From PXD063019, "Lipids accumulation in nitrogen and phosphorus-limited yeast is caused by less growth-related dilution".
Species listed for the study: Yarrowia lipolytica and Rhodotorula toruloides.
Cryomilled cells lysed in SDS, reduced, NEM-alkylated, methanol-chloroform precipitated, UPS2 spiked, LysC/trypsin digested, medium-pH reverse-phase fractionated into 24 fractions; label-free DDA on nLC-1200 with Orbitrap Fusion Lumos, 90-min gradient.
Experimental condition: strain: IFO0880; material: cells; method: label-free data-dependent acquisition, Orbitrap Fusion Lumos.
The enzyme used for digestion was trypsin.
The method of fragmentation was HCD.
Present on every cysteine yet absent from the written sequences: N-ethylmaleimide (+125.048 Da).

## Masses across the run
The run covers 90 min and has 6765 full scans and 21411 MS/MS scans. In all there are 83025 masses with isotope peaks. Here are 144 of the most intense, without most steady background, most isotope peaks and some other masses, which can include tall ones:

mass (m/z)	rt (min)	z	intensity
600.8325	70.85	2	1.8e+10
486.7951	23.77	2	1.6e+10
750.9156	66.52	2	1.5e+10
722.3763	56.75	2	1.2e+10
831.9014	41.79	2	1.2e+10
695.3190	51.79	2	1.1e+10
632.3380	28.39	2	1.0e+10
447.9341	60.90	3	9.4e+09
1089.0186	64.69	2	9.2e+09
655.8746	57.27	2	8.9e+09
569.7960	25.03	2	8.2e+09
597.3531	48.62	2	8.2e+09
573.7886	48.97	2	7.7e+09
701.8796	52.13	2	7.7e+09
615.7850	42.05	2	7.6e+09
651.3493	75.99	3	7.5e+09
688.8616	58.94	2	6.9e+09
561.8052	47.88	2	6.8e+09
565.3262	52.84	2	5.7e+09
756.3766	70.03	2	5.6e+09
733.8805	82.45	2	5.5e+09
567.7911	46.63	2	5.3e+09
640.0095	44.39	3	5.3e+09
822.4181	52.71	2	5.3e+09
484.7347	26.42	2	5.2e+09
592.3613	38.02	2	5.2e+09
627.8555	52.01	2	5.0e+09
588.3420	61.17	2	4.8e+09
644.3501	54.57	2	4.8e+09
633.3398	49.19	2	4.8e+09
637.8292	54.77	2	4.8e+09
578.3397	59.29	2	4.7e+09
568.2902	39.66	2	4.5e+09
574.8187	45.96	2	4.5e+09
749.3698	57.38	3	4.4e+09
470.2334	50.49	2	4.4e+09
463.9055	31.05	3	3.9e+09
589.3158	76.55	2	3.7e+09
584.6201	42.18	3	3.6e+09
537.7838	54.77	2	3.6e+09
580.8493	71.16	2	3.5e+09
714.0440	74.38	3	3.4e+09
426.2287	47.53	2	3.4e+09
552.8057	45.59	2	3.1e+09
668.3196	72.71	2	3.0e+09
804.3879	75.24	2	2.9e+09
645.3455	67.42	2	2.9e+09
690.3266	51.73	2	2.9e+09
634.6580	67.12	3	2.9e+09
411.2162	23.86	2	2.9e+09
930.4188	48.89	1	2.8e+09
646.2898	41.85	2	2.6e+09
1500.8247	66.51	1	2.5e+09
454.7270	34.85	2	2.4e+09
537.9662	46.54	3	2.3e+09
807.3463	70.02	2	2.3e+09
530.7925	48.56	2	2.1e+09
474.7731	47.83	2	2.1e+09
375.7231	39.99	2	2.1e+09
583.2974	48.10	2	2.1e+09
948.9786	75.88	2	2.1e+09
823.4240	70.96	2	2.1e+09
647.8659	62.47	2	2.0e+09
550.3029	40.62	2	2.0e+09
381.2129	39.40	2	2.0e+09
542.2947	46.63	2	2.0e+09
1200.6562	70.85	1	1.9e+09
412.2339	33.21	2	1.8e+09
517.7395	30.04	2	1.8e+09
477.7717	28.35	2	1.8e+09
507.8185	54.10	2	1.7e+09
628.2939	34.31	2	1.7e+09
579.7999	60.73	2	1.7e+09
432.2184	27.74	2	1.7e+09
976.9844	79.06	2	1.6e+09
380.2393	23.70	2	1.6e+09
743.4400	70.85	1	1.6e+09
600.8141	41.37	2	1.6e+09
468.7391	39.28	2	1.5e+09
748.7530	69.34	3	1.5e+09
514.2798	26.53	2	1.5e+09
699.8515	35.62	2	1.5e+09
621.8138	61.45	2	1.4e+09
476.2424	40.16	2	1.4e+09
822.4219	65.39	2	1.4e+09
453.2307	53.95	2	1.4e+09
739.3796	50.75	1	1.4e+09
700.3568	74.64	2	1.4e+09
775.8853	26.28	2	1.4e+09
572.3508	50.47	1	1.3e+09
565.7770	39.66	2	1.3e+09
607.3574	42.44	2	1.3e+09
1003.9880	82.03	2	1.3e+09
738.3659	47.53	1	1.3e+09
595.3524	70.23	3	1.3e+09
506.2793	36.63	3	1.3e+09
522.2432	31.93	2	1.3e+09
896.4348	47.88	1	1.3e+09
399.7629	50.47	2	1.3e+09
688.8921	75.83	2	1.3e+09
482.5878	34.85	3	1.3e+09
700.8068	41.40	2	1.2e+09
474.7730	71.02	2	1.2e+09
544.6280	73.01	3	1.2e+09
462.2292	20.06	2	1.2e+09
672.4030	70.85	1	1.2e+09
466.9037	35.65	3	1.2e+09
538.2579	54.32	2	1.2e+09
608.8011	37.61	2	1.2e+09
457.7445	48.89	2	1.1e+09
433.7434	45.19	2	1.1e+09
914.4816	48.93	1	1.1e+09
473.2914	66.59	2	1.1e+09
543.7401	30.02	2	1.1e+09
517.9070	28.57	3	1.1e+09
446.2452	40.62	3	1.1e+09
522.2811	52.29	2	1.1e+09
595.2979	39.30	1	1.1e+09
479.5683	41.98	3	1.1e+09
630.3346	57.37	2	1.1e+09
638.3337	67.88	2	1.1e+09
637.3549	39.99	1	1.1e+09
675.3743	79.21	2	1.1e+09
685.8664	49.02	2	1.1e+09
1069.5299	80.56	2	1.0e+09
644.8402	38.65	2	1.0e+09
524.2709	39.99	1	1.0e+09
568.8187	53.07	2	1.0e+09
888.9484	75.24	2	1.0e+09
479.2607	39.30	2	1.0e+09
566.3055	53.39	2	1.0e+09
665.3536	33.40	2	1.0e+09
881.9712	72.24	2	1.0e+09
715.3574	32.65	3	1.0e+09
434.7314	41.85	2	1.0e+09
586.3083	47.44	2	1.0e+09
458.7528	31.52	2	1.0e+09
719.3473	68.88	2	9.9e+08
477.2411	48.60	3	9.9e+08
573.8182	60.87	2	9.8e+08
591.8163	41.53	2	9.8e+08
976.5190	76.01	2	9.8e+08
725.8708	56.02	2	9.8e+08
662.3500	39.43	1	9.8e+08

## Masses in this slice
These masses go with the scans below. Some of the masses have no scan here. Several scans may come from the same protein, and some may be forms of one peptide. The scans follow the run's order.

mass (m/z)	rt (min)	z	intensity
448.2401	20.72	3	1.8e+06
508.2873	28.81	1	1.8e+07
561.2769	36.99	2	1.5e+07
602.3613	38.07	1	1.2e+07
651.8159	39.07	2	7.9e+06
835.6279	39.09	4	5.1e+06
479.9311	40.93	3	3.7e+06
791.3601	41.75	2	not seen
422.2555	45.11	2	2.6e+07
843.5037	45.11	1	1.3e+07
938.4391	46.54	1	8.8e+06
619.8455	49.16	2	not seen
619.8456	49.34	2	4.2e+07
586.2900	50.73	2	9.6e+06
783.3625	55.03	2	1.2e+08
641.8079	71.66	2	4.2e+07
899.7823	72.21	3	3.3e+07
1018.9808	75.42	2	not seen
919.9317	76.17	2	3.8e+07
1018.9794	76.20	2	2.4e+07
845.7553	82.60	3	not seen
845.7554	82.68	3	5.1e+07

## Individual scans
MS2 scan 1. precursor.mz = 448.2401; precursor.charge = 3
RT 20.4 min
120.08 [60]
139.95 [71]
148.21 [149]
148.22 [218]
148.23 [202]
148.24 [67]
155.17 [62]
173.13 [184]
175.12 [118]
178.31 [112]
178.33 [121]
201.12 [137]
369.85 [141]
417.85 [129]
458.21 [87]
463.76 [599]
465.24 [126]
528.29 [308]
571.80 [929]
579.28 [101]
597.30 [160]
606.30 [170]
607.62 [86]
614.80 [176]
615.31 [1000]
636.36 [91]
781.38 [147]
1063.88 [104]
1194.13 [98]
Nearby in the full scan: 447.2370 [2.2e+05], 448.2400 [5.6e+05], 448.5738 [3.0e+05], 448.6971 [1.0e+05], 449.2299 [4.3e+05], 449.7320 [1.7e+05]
Peaks accounted for: 175.12 = y1 +R, 463.76 = y9++, 528.29 = y10++ +E, 571.80 = y11++ +S, 615.31 = y12++ +S, 201.12 = b2 +LS, 606.30 = y12-H2O++, 173.13 = a2
Candidate: LSSEGSVASPPRR [90%]

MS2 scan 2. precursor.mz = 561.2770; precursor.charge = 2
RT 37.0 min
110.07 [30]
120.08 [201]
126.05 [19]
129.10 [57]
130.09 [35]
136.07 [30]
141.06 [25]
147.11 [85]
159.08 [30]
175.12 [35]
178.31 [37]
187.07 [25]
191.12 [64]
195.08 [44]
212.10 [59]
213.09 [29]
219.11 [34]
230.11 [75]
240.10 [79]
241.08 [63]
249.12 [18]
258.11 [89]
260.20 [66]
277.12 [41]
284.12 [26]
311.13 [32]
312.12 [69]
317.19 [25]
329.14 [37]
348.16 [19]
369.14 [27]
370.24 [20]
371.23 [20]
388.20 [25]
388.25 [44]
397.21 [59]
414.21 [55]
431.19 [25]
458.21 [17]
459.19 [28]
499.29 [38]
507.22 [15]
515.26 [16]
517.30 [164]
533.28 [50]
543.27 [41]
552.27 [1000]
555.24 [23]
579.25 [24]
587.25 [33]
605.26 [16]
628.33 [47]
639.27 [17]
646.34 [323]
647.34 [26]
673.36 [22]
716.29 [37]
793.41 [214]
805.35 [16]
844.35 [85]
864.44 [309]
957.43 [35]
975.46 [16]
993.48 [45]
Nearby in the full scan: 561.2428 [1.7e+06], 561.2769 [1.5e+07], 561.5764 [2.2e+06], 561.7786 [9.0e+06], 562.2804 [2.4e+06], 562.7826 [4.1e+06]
Peaks accounted for: 147.11 = y1 +K, 260.20 = y2 +L, 388.25 = y3 +Q, 517.30 = y4 +E, 646.34 = y5 +E, 793.41 = y6 +F, 397.21 = y6++, 864.44 = y7 +A, 993.48 = y8 +E, 258.11 = b2 +QE, 329.14 = b3 +A, 605.26 = b5 +FE, 129.10 = y1-H2O, 130.09 = y1-NH3, 370.24 = y3-H2O, 371.23 = y3-NH3, 499.29 = y4-H2O, 628.33 = y5-H2O, 388.20 = y6-H2O++, 240.10 = b2-H2O, 241.08 = b2-NH3, 311.13 = b3-H2O, 312.12 = b3-NH3, 458.21 = b4-H2O, 459.19 = b4-NH3, 587.25 = b5-H2O, 716.29 = b6-H2O, 844.35 = b7-H2O, 957.43 = b8-H2O, 230.11 = a2, 552.27 = p-H2O++, 191.12 = internal AF-CO, 219.11 = internal AF, 249.12 = internal FE-CO, 277.12 = internal FE, 348.16 = internal EAF, 120.08 = immonium F
Candidate: QEAFEEQLK [99%]

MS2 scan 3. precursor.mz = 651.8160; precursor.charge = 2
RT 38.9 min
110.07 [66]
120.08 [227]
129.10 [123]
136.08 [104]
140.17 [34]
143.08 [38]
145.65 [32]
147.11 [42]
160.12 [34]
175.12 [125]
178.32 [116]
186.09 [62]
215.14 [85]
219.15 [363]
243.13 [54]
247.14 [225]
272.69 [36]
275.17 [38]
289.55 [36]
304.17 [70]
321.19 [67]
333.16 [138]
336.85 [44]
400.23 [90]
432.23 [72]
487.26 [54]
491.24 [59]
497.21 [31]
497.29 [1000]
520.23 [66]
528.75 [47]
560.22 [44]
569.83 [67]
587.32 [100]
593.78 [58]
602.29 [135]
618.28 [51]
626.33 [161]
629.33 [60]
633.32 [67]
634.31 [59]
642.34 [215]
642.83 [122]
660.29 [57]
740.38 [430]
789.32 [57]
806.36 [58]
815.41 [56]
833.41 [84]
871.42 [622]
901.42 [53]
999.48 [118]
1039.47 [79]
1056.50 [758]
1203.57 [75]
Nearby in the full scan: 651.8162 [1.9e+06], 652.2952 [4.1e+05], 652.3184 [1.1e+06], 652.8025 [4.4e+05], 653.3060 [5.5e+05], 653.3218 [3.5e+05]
Peaks accounted for: 175.12 = y1 +R, 400.23 = y4 +PGA, 497.29 = y5 +P, 626.33 = y6 +E, 740.38 = y7 +N, 871.42 = y8 +M, 999.48 = y9 +Q, 1056.50 = y10 +G, 528.75 = y10++, 1203.57 = y11 +F, 602.29 = y11++, 247.14 = b2 +VF, 304.17 = b3 +G, 432.23 = b4 +Q, 806.36 = b7 +MNE, 491.24 = y9-H2O++, 520.23 = y10-NH3++, 593.78 = y11-NH3++, 660.29 = b6-NH3, 789.32 = b7-NH3, 1039.47 = b10-H2O, 219.15 = a2, 642.83 = p-H2O++, 186.09 = internal GQ, 333.16 = internal FGQ, 120.08 = immonium F
Candidate: VFGQMNEPPGAR [99%]

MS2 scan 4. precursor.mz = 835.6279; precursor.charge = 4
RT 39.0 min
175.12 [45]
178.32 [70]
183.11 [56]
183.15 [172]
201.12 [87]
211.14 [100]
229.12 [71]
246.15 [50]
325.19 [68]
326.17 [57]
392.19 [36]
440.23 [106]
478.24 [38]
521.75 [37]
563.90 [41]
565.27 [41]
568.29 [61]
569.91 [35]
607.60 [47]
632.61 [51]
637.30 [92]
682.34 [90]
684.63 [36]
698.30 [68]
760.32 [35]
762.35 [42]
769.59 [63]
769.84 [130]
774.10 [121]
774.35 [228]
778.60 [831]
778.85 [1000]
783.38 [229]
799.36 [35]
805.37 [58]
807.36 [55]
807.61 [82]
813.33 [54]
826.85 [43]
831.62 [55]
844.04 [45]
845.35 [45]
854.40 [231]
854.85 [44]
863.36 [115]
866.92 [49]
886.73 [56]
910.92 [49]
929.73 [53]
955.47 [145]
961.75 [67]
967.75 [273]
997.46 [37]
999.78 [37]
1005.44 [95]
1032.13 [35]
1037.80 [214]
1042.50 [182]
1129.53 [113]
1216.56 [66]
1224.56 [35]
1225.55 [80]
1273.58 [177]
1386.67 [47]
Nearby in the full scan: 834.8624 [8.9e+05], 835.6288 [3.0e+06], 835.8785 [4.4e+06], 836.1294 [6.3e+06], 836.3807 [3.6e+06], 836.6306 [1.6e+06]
Peaks accounted for: 175.12 = y1 +R, 246.15 = y2 +A, 440.23 = y4 +GH, 568.29 = y5 +Q, 783.38 = y7 +TN, 392.19 = y7++, 955.47 = y9 +TA, 478.24 = y9++, 1042.50 = y10 +S, 521.75 = y10++, 1129.53 = y11 +S, 565.27 = y11++, 1216.56 = y12 +S, 1273.58 = y13 +G, 637.30 = y13++, 1386.67 = y14 +L, 866.92 = y18++, 997.46 = y21++ +SSS, 762.35 = y24+++ +GPH, 805.37 = y25+++ +E, 886.73 = y27+++ +ED, 929.73 = y28+++ +E, 967.75 = y29+++ +N, 1005.44 = y30+++ +L, 1037.80 = y31+++ +P, 778.60 = y31++++, 807.36 = y32++++ +D, 229.12 = b2 +LD, 326.17 = b3 +P, 682.34 = b6 +LNE, 1032.13 = b31+++, 201.12 = a2, 325.19 = internal PLN, 698.30 = internal PLNEED, 778.85 = y31++++ 13C, 807.61 = y32++++ 13C
Candidate: LDPLNEEDEGPHSSSASTSLGSSSTATNQGHAR [99%]

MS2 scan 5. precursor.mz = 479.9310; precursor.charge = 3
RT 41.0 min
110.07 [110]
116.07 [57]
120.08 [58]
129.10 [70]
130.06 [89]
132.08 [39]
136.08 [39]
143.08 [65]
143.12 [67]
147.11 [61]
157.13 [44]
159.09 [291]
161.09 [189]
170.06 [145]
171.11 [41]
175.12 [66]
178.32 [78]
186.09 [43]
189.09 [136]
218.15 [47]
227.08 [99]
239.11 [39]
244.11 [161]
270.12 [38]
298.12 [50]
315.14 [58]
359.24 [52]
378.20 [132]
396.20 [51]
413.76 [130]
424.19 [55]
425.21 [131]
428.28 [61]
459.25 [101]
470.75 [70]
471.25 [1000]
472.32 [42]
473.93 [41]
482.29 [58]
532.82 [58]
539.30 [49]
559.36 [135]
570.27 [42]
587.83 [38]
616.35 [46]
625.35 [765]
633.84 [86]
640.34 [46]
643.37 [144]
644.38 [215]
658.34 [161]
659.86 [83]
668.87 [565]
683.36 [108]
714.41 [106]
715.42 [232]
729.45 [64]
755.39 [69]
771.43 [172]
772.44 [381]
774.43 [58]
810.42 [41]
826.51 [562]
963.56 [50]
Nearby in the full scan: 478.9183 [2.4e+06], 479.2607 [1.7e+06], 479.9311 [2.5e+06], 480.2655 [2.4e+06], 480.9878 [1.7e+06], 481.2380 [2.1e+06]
Peaks accounted for: 175.12 = y1 +R, 359.24 = y3 +AI, 472.32 = y4 +L, 559.36 = y5 +S, 729.45 = y7 +AV, 826.51 = y8 +P, 413.76 = y8++, 963.56 = y9 +H, 482.29 = y9++, 532.82 = y10++ +T, 625.35 = y12++ +GQ, 668.87 = y13++ +S, 189.09 = b2 +TS, 587.83 = y11-H2O++, 616.35 = y12-H2O++, 659.86 = y13-H2O++, 161.09 = a2, 473.93 = p-H2O+++, 424.19 = internal GQTH, 110.07 = immonium H
Candidate: TSGQTHPAVSLAIR [99%]

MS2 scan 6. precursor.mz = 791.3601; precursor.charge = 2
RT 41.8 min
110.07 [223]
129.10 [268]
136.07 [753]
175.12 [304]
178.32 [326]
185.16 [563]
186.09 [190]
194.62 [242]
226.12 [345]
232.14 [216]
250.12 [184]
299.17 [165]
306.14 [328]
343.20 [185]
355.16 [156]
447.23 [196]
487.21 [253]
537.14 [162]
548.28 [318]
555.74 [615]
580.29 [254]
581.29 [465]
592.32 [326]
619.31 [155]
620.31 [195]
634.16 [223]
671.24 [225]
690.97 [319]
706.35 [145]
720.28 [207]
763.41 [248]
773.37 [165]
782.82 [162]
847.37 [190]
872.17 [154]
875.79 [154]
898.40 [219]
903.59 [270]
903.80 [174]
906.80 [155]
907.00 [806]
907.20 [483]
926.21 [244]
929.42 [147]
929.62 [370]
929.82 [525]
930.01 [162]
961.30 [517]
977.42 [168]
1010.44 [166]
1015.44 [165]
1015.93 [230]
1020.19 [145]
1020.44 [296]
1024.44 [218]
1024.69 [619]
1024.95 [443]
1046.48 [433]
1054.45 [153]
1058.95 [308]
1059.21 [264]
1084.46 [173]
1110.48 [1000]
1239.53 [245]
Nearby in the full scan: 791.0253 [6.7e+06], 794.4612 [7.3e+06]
Peaks accounted for: 175.12 = y1 +R, 1110.48 = y9, 555.74 = y9++, 1239.53 = y10 +E, 343.20 = b4, 1015.44 = b10, 1046.48 = y9-CH4SO, 226.12 = b3-H2O
Candidate: ATAVEPQGM(+15.99)NMFNR [50%] / ATAVEPQGMNM(+15.99)FNR [40%]
The fragments leave the site open.

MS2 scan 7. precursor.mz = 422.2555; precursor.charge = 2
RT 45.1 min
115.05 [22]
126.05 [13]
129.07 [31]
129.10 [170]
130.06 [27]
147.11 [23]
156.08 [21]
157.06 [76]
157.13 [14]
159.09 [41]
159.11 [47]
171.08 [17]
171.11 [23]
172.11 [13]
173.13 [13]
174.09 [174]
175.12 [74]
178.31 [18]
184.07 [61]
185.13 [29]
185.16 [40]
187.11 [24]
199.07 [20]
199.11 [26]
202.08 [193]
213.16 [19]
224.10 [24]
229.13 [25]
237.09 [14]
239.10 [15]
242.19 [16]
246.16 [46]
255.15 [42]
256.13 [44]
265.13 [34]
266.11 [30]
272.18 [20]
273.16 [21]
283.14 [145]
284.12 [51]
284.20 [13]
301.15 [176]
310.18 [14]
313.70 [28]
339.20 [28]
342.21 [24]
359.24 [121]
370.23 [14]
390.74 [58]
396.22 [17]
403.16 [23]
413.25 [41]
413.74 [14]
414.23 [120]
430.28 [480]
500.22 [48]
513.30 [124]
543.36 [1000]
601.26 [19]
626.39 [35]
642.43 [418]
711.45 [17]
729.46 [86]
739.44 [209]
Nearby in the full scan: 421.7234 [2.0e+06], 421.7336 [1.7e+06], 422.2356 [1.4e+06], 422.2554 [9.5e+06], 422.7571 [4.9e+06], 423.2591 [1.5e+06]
Peaks accounted for: 175.12 = y1 +R, 246.16 = y2 +A, 359.24 = y3 +L, 430.28 = y4 +A, 543.36 = y5 +L, 272.18 = y5++, 642.43 = y6 +V, 729.46 = y7 +S, 202.08 = b2 +NS, 301.15 = b3 +V, 414.23 = b4 +L, 229.13 = y2-NH3, 342.21 = y3-NH3, 711.45 = y7-H2O, 184.07 = b2-H2O, 283.14 = b3-H2O, 284.12 = b3-NH3, 396.22 = b4-H2O, 174.09 = a2, 273.16 = a3, 413.25 = p-H2O++, 413.74 = p-NH3++, 157.13 = internal LA-CO, 159.11 = internal SV-CO, 185.13 = internal LA, 185.16 = internal VL-CO, 187.11 = internal SV, 213.16 = internal VL, 284.20 = internal VLA
Candidate: NSVLALAR [99%]

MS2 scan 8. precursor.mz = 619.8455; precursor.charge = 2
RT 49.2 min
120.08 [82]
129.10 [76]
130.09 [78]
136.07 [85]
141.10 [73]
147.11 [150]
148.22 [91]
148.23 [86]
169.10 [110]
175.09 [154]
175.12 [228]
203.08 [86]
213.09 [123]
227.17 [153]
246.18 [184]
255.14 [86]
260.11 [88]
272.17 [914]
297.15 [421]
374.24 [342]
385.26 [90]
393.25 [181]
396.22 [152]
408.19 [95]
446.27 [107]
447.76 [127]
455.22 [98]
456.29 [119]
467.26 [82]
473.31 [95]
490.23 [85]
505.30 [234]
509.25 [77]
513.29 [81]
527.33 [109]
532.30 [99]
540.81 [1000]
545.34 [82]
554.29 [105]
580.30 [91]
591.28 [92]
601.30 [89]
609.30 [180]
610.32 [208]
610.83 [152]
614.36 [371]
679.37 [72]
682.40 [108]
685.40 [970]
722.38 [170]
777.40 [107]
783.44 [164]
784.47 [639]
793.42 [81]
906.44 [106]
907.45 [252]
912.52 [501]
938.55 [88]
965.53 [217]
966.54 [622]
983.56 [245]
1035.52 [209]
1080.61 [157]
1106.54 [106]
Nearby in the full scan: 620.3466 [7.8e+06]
Peaks accounted for: 175.12 = y1 +R, 272.17 = y2 +P, 385.26 = y3 +L, 456.29 = y4 +A, 527.33 = y5 +A, 614.36 = y6 +S, 685.40 = y7 +A, 784.47 = y8 +V, 912.52 = y9 +Q, 983.56 = y10 +A, 1080.61 = y11 +P, 540.81 = y11++, 455.22 = b5, 554.29 = b6 +V, 255.14 = y2-NH3, 447.76 = y9-H2O++, 966.54 = y10-NH3, 532.30 = y11-NH3++, 610.83 = p-H2O++, 141.10 = internal PA-CO, 169.10 = internal PA, 297.15 = internal PAQ, 396.22 = internal PAQV, 467.26 = internal PAQVA
Candidate: ASPAQVASAALPR [50%] / ASPAQVASAAIPR [50%]
These differ only by I and L, which have the same mass.

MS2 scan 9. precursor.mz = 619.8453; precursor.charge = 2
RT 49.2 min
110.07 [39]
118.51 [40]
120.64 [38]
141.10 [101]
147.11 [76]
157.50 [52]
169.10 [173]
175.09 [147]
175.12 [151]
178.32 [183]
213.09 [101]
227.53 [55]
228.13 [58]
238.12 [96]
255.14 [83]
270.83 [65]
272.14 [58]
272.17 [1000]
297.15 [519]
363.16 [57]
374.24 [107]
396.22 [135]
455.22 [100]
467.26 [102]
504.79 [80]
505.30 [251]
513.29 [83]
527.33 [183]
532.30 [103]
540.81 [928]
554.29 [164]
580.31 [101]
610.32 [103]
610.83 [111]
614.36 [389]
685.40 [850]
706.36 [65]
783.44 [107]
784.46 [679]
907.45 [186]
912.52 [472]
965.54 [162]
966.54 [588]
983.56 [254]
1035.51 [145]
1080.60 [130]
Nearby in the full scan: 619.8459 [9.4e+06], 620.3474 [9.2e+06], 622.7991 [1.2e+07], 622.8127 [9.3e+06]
Peaks accounted for: 175.12 = y1 +R, 272.17 = y2 +P, 527.33 = y5 +AAL, 614.36 = y6 +S, 685.40 = y7 +A, 784.46 = y8 +V, 912.52 = y9 +Q, 983.56 = y10 +A, 1080.60 = y11 +P, 540.81 = y11++, 455.22 = b5, 554.29 = b6 +V, 255.14 = y2-NH3, 965.54 = y10-H2O, 966.54 = y10-NH3, 532.30 = y11-NH3++, 238.12 = b3-H2O, 228.13 = a3, 610.83 = p-H2O++, 141.10 = internal PA-CO, 169.10 = internal PA, 297.15 = internal PAQ, 396.22 = internal PAQV, 467.26 = internal PAQVA
Candidate: ASPAQVASAALPR [50%] / ASPAQVASAAIPR [50%]
These differ only by I and L, which have the same mass.

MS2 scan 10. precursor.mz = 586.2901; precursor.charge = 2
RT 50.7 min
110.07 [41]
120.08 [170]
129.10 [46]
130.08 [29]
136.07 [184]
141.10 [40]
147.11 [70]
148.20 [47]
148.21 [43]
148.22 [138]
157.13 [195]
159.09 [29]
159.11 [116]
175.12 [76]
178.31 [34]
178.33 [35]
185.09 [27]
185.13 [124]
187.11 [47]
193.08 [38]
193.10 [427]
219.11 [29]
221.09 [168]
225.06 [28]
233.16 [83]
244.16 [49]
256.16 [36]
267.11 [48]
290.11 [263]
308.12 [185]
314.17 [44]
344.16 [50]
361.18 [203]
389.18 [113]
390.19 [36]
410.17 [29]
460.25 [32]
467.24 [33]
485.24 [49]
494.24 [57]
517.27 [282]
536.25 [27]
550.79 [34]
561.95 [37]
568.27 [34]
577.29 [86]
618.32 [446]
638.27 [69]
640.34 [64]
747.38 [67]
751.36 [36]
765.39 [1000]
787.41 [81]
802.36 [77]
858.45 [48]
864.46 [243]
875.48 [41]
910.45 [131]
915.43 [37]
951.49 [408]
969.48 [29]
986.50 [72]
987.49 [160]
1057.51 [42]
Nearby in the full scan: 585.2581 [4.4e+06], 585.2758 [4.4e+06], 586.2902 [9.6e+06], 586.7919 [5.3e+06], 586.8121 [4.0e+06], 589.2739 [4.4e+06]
Peaks accounted for: 175.12 = y1 +R, 361.18 = y3 +GE, 460.25 = y4 +V, 517.27 = y5 +G, 618.32 = y6 +T, 765.39 = y7 +F, 864.46 = y8 +V, 951.49 = y9 +S, 221.09 = b2 +GY, 308.12 = b3 +S, 344.16 = y3-NH3, 747.38 = y7-H2O, 467.24 = y9-H2O++, 290.11 = b3-H2O, 389.18 = b4-H2O, 536.25 = b5-H2O, 193.10 = a2, 577.29 = p-H2O++, 159.11 = internal SV-CO, 187.11 = internal SV, 120.08 = immonium F, 136.07 = immonium Y
Candidate: GYSVFTGVGER [99%]

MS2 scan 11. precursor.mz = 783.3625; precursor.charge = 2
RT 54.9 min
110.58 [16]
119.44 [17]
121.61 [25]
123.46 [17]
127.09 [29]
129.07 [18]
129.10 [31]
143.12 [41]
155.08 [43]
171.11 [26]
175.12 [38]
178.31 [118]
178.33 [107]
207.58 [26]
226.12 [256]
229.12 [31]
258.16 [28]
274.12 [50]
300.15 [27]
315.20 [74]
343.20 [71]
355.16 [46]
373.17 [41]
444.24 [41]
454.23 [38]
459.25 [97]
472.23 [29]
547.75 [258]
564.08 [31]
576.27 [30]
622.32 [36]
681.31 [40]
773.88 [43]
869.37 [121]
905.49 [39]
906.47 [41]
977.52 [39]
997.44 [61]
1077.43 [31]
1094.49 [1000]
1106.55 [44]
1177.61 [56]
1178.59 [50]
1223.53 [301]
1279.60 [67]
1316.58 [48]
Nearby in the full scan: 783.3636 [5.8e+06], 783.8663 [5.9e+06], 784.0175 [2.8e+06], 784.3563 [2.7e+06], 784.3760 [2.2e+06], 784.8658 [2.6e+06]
Peaks accounted for: 175.12 = y1 +R, 681.31 = y5, 869.37 = y7 +GM, 997.44 = y8 +Q, 1094.49 = y9 +P, 547.75 = y9++, 1223.53 = y10 +E, 343.20 = b4, 155.08 = b2-H2O, 226.12 = b3-H2O, 454.23 = b5-H2O, 315.20 = a4, 143.12 = internal AV-CO, 171.11 = internal AV, 300.15 = internal AVE, 355.16 = internal EPQ
Candidate: ATAVEPQGMNMFNR [90%]

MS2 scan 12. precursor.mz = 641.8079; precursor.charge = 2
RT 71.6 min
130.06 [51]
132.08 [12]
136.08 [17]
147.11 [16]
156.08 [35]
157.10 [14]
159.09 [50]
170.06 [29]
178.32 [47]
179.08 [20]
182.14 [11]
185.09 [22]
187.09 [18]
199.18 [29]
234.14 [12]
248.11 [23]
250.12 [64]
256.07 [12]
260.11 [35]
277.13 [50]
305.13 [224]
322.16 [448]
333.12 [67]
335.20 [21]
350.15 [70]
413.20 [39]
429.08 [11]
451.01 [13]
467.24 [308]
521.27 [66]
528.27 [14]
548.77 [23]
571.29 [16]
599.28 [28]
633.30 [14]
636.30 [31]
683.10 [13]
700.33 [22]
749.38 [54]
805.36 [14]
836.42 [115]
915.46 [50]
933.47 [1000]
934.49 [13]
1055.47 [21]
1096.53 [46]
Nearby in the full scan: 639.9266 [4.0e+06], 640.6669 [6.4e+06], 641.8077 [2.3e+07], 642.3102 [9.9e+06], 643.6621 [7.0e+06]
Peaks accounted for: 147.11 = y1 +K, 234.14 = y2 +S, 335.20 = y3 +T, 521.27 = y4 +W, 636.30 = y5 +D, 749.38 = y6 +L, 836.42 = y7 +S, 933.47 = y8 +P, 467.24 = y8++, 1096.53 = y9 +Y, 548.77 = y9++, 350.15 = b2 +WY, 915.46 = y8-H2O, 322.16 = a2, 633.30 = p-NH3++, 157.10 = internal PS-CO, 185.09 = internal PS, 413.20 = internal PSLD, 599.28 = internal PSLDW, 700.33 = internal PSLDWT, 136.08 = immonium Y, 159.09 = immonium W
Candidate: WYPSLDWTSK [99%]

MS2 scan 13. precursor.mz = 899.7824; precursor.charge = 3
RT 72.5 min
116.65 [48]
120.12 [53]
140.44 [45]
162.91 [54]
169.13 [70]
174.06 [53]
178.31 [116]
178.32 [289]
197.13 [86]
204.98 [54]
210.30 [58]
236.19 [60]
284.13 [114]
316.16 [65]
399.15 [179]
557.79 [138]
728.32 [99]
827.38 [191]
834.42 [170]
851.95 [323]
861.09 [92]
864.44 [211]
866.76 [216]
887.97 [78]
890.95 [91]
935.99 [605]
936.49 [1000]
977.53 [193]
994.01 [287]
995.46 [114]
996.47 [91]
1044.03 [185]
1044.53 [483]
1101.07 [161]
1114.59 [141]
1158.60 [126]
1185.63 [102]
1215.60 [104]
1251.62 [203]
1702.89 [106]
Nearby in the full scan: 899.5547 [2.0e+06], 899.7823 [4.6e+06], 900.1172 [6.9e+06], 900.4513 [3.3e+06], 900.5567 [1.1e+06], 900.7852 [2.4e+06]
Peaks accounted for: 864.44 = y8, 977.53 = y9 +L, 1114.59 = y10 +H, 557.79 = y10++, 1185.63 = y11 +A, 1702.89 = y16, 851.95 = y16++, 935.99 = y18++ +PA, 1044.03 = y20++ +TD, 1215.60 = y23++ +DDL, 866.76 = y25+++ +PA, 197.13 = b2 +VP, 827.38 = b8, 995.46 = b10 +PA, 169.13 = a2, 284.13 = internal PAD, 399.15 = internal PADD, 936.49 = y18++ 13C
Candidate: VPADDLTDPAPATTFAHLDATTTLSR [90%]

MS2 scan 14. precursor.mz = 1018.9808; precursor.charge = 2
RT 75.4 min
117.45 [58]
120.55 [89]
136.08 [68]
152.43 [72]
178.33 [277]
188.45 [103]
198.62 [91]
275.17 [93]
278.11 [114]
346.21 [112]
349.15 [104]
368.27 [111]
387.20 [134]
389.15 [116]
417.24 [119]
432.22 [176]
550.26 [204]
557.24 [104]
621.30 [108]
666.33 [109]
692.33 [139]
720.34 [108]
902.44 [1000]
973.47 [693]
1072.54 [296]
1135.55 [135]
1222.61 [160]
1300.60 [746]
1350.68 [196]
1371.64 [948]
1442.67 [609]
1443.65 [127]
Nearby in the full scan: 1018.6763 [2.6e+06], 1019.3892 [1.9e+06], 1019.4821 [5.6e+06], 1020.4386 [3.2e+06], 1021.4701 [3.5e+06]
Peaks accounted for: 275.17 = y2 +QK, 346.21 = y3 +A, 417.24 = y4 +A, 902.44 = y8, 973.47 = y9 +A, 1072.54 = y10 +V, 1300.60 = y11 +C, 1371.64 = y12 +A, 1442.67 = y13 +A, 432.22 = b4, 666.33 = b6 +YA, 720.34 = b7-NH3, 278.11 = internal NY, 389.15 = internal QME, 557.24 = internal PQMEA, 136.08 = immonium Y
Candidate: FGLNYAACVAPQMEAAQK [99%]

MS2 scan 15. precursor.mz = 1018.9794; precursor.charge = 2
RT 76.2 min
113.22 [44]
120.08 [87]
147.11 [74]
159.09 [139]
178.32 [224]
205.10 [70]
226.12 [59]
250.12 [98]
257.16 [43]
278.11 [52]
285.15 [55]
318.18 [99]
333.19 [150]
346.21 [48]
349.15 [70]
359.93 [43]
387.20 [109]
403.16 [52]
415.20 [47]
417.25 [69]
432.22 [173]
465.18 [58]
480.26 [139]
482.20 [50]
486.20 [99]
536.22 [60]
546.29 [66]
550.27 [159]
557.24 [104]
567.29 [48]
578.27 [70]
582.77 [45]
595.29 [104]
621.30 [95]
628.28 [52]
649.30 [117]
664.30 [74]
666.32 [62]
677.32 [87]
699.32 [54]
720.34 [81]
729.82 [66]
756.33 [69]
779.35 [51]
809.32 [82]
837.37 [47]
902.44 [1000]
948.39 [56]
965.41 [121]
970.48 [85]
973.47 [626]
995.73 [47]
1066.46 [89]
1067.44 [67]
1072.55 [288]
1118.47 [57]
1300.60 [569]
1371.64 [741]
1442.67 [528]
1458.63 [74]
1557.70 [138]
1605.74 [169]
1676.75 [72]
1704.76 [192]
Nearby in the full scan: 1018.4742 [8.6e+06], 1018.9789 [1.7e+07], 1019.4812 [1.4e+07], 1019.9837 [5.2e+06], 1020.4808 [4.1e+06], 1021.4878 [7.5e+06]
Same precursor as scan 14. Shared peaks include scan 14's y3, y4, y8, y9, y10, y11, y12 and y13.
Peaks accounted for: 147.11 = y1 +K, 346.21 = y3 +AQ, 417.25 = y4 +A, 546.29 = y5 +E, 677.32 = y6 +M, 902.44 = y8 +PQ, 973.47 = y9 +A, 1072.55 = y10 +V, 1300.60 = y11 +C, 1371.64 = y12 +A, 1442.67 = y13 +A, 1605.74 = y14 +Y, 205.10 = b2 +FG, 318.18 = b3 +L, 432.22 = b4 +N, 595.29 = b5 +Y, 666.32 = b6 +A, 965.41 = b8 +AC, 257.16 = y2-H2O, 415.20 = b4-NH3, 578.27 = b5-NH3, 649.30 = b6-NH3, 720.34 = b7-NH3, 948.39 = b8-NH3, 567.29 = a5, 226.12 = internal PQ, 250.12 = internal NY-CO, 278.11 = internal NY, 285.15 = internal GLN, 349.15 = internal NYA, 403.16 = internal MEAA, 486.20 = internal PQME, 557.24 = internal PQMEA, 628.28 = internal PQMEAA, 120.08 = immonium F
Candidate: FGLNYAACVAPQMEAAQK [99%]

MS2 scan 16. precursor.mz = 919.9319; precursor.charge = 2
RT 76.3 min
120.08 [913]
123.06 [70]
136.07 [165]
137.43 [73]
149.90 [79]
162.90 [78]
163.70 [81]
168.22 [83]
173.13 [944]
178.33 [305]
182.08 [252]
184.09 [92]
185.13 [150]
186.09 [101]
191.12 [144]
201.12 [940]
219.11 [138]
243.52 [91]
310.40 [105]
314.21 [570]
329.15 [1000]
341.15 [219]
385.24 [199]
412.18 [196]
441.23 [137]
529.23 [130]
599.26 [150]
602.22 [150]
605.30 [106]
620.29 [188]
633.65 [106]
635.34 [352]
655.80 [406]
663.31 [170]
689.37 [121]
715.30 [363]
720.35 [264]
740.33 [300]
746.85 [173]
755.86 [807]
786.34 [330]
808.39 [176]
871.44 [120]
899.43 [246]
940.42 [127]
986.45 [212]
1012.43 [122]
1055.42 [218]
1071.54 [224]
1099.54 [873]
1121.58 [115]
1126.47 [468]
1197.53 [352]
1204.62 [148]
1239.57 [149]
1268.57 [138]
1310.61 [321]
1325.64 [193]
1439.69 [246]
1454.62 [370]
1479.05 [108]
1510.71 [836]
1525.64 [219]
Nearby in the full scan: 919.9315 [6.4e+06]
Peaks accounted for: 182.08 = y1 +Y, 329.15 = y2 +F, 740.33 = y6, 1268.57 = y10, 1454.62 = y12 +GE, 1525.64 = y13 +A, 201.12 = b2 +SI, 314.21 = b3 +L, 385.24 = b4 +A, 986.45 = b9, 1099.54 = b10 +L, 1325.64 = b12 +PE, 1439.69 = b13 +N, 720.35 = b13++, 1510.71 = b14 +A, 755.86 = b14++, 746.85 = b14-H2O++, 173.13 = a2, 1071.54 = a10, 185.13 = internal LA, 186.09 = internal NA, 191.12 = internal AF-CO, 219.11 = internal AF, 341.15 = internal PEN, 412.18 = internal PENA, 120.08 = immonium F, 136.07 = immonium Y
Candidate: SILAGEYDHLPENAFY [99%]

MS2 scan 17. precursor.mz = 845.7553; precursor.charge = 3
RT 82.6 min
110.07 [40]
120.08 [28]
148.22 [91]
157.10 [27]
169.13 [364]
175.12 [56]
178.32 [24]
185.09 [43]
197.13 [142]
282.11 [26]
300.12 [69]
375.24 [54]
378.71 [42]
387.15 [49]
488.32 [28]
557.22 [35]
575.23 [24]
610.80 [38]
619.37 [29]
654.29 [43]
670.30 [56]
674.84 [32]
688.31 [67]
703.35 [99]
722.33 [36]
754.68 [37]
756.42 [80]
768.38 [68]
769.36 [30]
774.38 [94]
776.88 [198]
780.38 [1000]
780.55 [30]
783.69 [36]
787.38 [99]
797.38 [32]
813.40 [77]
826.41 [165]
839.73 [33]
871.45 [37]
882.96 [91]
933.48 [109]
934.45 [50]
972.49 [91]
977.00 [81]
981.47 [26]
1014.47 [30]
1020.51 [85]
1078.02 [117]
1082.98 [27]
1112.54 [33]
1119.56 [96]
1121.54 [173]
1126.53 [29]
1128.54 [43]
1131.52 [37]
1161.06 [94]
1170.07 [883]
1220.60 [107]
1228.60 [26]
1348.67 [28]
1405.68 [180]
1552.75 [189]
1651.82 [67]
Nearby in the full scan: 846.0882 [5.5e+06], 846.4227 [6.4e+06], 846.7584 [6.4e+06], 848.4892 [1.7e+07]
Peaks accounted for: 175.12 = y1 +R, 375.24 = y3 +TV, 488.32 = y4 +L, 756.42 = y6 +HM, 378.71 = y6++, 871.45 = y7 +D, 972.49 = y8 +T, 1119.56 = y9 +F, 1220.60 = y10 +T, 610.80 = y10++, 1348.67 = y11 +Q, 674.84 = y11++, 1405.68 = y12 +G, 703.35 = y12++, 1552.75 = y13 +F, 776.88 = y13++, 1651.82 = y14 +V, 826.41 = y14++, 882.96 = y15++ +L, 933.48 = y16++ +T, 977.00 = y17++ +S, 1020.51 = y18++ +S, 1078.02 = y19++ +D, 1121.54 = y20++ +S, 1170.07 = y21++ +P, 780.38 = y21+++, 813.40 = y22+++ +V, 197.13 = b2 +PV, 670.30 = b7, 768.38 = y13-NH3++, 1112.54 = y20-H2O++, 1161.06 = y21-H2O++, 169.13 = a2, 157.10 = internal PS-CO, 185.09 = internal PS, 282.11 = internal PSD-H2O, 300.12 = internal PSD, 387.15 = internal PSDS, 575.23 = internal PSDSST, 110.07 = immonium H, 120.08 = immonium F
Candidate: PVPSDSSTLVFGQTFTDHMLTVR [99%]

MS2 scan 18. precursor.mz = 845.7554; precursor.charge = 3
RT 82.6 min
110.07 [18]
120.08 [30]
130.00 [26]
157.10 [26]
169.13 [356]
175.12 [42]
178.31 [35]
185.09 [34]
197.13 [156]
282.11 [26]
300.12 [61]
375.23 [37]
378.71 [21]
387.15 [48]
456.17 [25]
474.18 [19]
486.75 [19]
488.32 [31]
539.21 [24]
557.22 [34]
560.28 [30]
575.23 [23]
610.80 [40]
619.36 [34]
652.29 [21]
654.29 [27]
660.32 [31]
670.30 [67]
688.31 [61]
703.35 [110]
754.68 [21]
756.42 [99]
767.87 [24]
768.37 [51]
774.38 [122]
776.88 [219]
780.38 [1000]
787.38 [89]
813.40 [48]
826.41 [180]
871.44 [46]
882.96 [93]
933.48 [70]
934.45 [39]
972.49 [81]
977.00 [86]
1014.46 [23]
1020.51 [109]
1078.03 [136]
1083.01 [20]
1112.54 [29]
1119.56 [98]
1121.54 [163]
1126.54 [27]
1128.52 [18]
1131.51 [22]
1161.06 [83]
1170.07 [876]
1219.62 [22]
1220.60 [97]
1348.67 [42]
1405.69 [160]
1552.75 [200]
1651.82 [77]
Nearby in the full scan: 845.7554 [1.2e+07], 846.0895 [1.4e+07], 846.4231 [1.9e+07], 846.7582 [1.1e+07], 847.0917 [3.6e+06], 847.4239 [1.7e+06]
The same precursor as scan 17 and at about the same time. Shared peaks include that scan's y16++, y17++, y18++, y19++, y20++, y21++, y21+++ and y22+++.
Peaks accounted for: 175.12 = y1 +R, 375.23 = y3 +TV, 488.32 = y4 +L, 619.36 = y5 +M, 756.42 = y6 +H, 378.71 = y6++, 871.44 = y7 +D, 972.49 = y8 +T, 486.75 = y8++, 1119.56 = y9 +F, 560.28 = y9++, 1220.60 = y10 +T, 610.80 = y10++, 1348.67 = y11 +Q, 1405.69 = y12 +G, 703.35 = y12++, 1552.75 = y13 +F, 776.88 = y13++, 1651.82 = y14 +V, 826.41 = y14++, 882.96 = y15++ +L, 933.48 = y16++ +T, 977.00 = y17++ +S, 1020.51 = y18++ +S, 1078.03 = y19++ +D, 1121.54 = y20++ +S, 1170.07 = y21++ +P, 780.38 = y21+++, 813.40 = y22+++ +V, 197.13 = b2 +PV, 670.30 = b7, 767.87 = y13-H2O++, 768.37 = y13-NH3++, 1112.54 = y20-H2O++, 1161.06 = y21-H2O++, 652.29 = b7-H2O, 169.13 = a2, 157.10 = internal PS-CO, 185.09 = internal PS, 282.11 = internal PSD-H2O, 300.12 = internal PSD, 387.15 = internal PSDS, 474.18 = internal PSDSS, 575.23 = internal PSDSST, 110.07 = immonium H, 120.08 = immonium F
Candidate: PVPSDSSTLVFGQTFTDHMLTVR [99%]

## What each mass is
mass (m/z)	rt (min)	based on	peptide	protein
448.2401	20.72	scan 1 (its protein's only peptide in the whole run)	LSSEGSVASPPRR	BY PROTMAP: gi|647395577|emb|CDR37101.1| RHTO0S02e10792g1_1 [Rhodosporidium toruloides] (A0A0K3CAT2) (rests on one peptide)
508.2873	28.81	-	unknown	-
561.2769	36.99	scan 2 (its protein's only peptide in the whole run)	QEAFEEQLK	Peptidyl-tRNA hydrolase, PTH1 family (A0A511KCU1) (rests on one peptide)
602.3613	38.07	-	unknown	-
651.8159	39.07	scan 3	VFGQMNEPPGAR	ATP synthase subunit beta (A0A061BL56)
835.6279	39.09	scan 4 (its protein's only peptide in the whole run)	LDPLNEEDEGPHSSSASTSLGSSSTATNQGHAR	Cation efflux family-domain containing protein (A0A0K3CM75) (rests on one peptide)
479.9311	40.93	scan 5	TSGQTHPAVSLAIR	Mannosyltransferase (A0A0K3C8B8)
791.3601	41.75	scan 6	ATAVEPQGM(+15.99)NMFNR (site uncertain)	Mannosyltransferase (A0A0K3C8B8)
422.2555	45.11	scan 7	NSVLALAR	branched-chain-amino-acid transaminase (A0A0K3CHZ8)
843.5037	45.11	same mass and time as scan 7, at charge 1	NSVLALAR	branched-chain-amino-acid transaminase (A0A0K3CHZ8)
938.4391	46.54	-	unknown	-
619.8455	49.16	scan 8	ASPAQVASAALPR (I or L uncertain)	ATP synthase subunit beta (A0A061BL56)
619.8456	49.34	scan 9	ASPAQVASAALPR (I or L uncertain)	ATP synthase subunit beta (A0A061BL56)
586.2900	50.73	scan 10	GYSVFTGVGER	ATP synthase subunit beta (A0A061BL56)
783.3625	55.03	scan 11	ATAVEPQGMNMFNR	Mannosyltransferase (A0A0K3C8B8)
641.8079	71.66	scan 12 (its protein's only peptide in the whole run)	WYPSLDWTSK	Ribonuclease H-like domain-containing protein (A0A2T0AGK9) (rests on one peptide)
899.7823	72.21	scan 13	VPADDLTDPAPATTFAHLDATTTLSR	ATP synthase subunit beta (A0A061BL56)
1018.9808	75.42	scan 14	FGLNYAACVAPQMEAAQK	branched-chain-amino-acid transaminase (A0A0K3CHZ8)
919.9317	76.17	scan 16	SILAGEYDHLPENAFY	ATP synthase subunit beta (A0A061BL56)
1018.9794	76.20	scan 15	FGLNYAACVAPQMEAAQK	branched-chain-amino-acid transaminase (A0A0K3CHZ8)
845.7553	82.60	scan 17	PVPSDSSTLVFGQTFTDHMLTVR	branched-chain-amino-acid transaminase (A0A0K3CHZ8)
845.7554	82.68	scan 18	PVPSDSSTLVFGQTFTDHMLTVR	branched-chain-amino-acid transaminase (A0A0K3CHZ8)

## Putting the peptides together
- Scans 3, 8, 9, 10, 13 and 16: 5 peptides of ATP synthase subunit beta (RHTO0S_15e02234g, A0A061BL56). These scans cover residues 35-47, 237-247, 276-287, 370-395 and 501-516 of its 539 residues.
- Scans 5, 6 and 11: 2 peptides of Mannosyltransferase (FGENESH: predicted gene_1.601, A0A0K3C8B8). These scans cover residues 376-389 and 589-602 of its 697 residues.
- Scans 7, 14, 15, 17 and 18: 3 peptides of branched-chain-amino-acid transaminase (FGENESH: predicted gene_5.227, A0A0K3CHZ8). These scans cover residues 25-47, 208-225 and 277-284 of its 386 residues.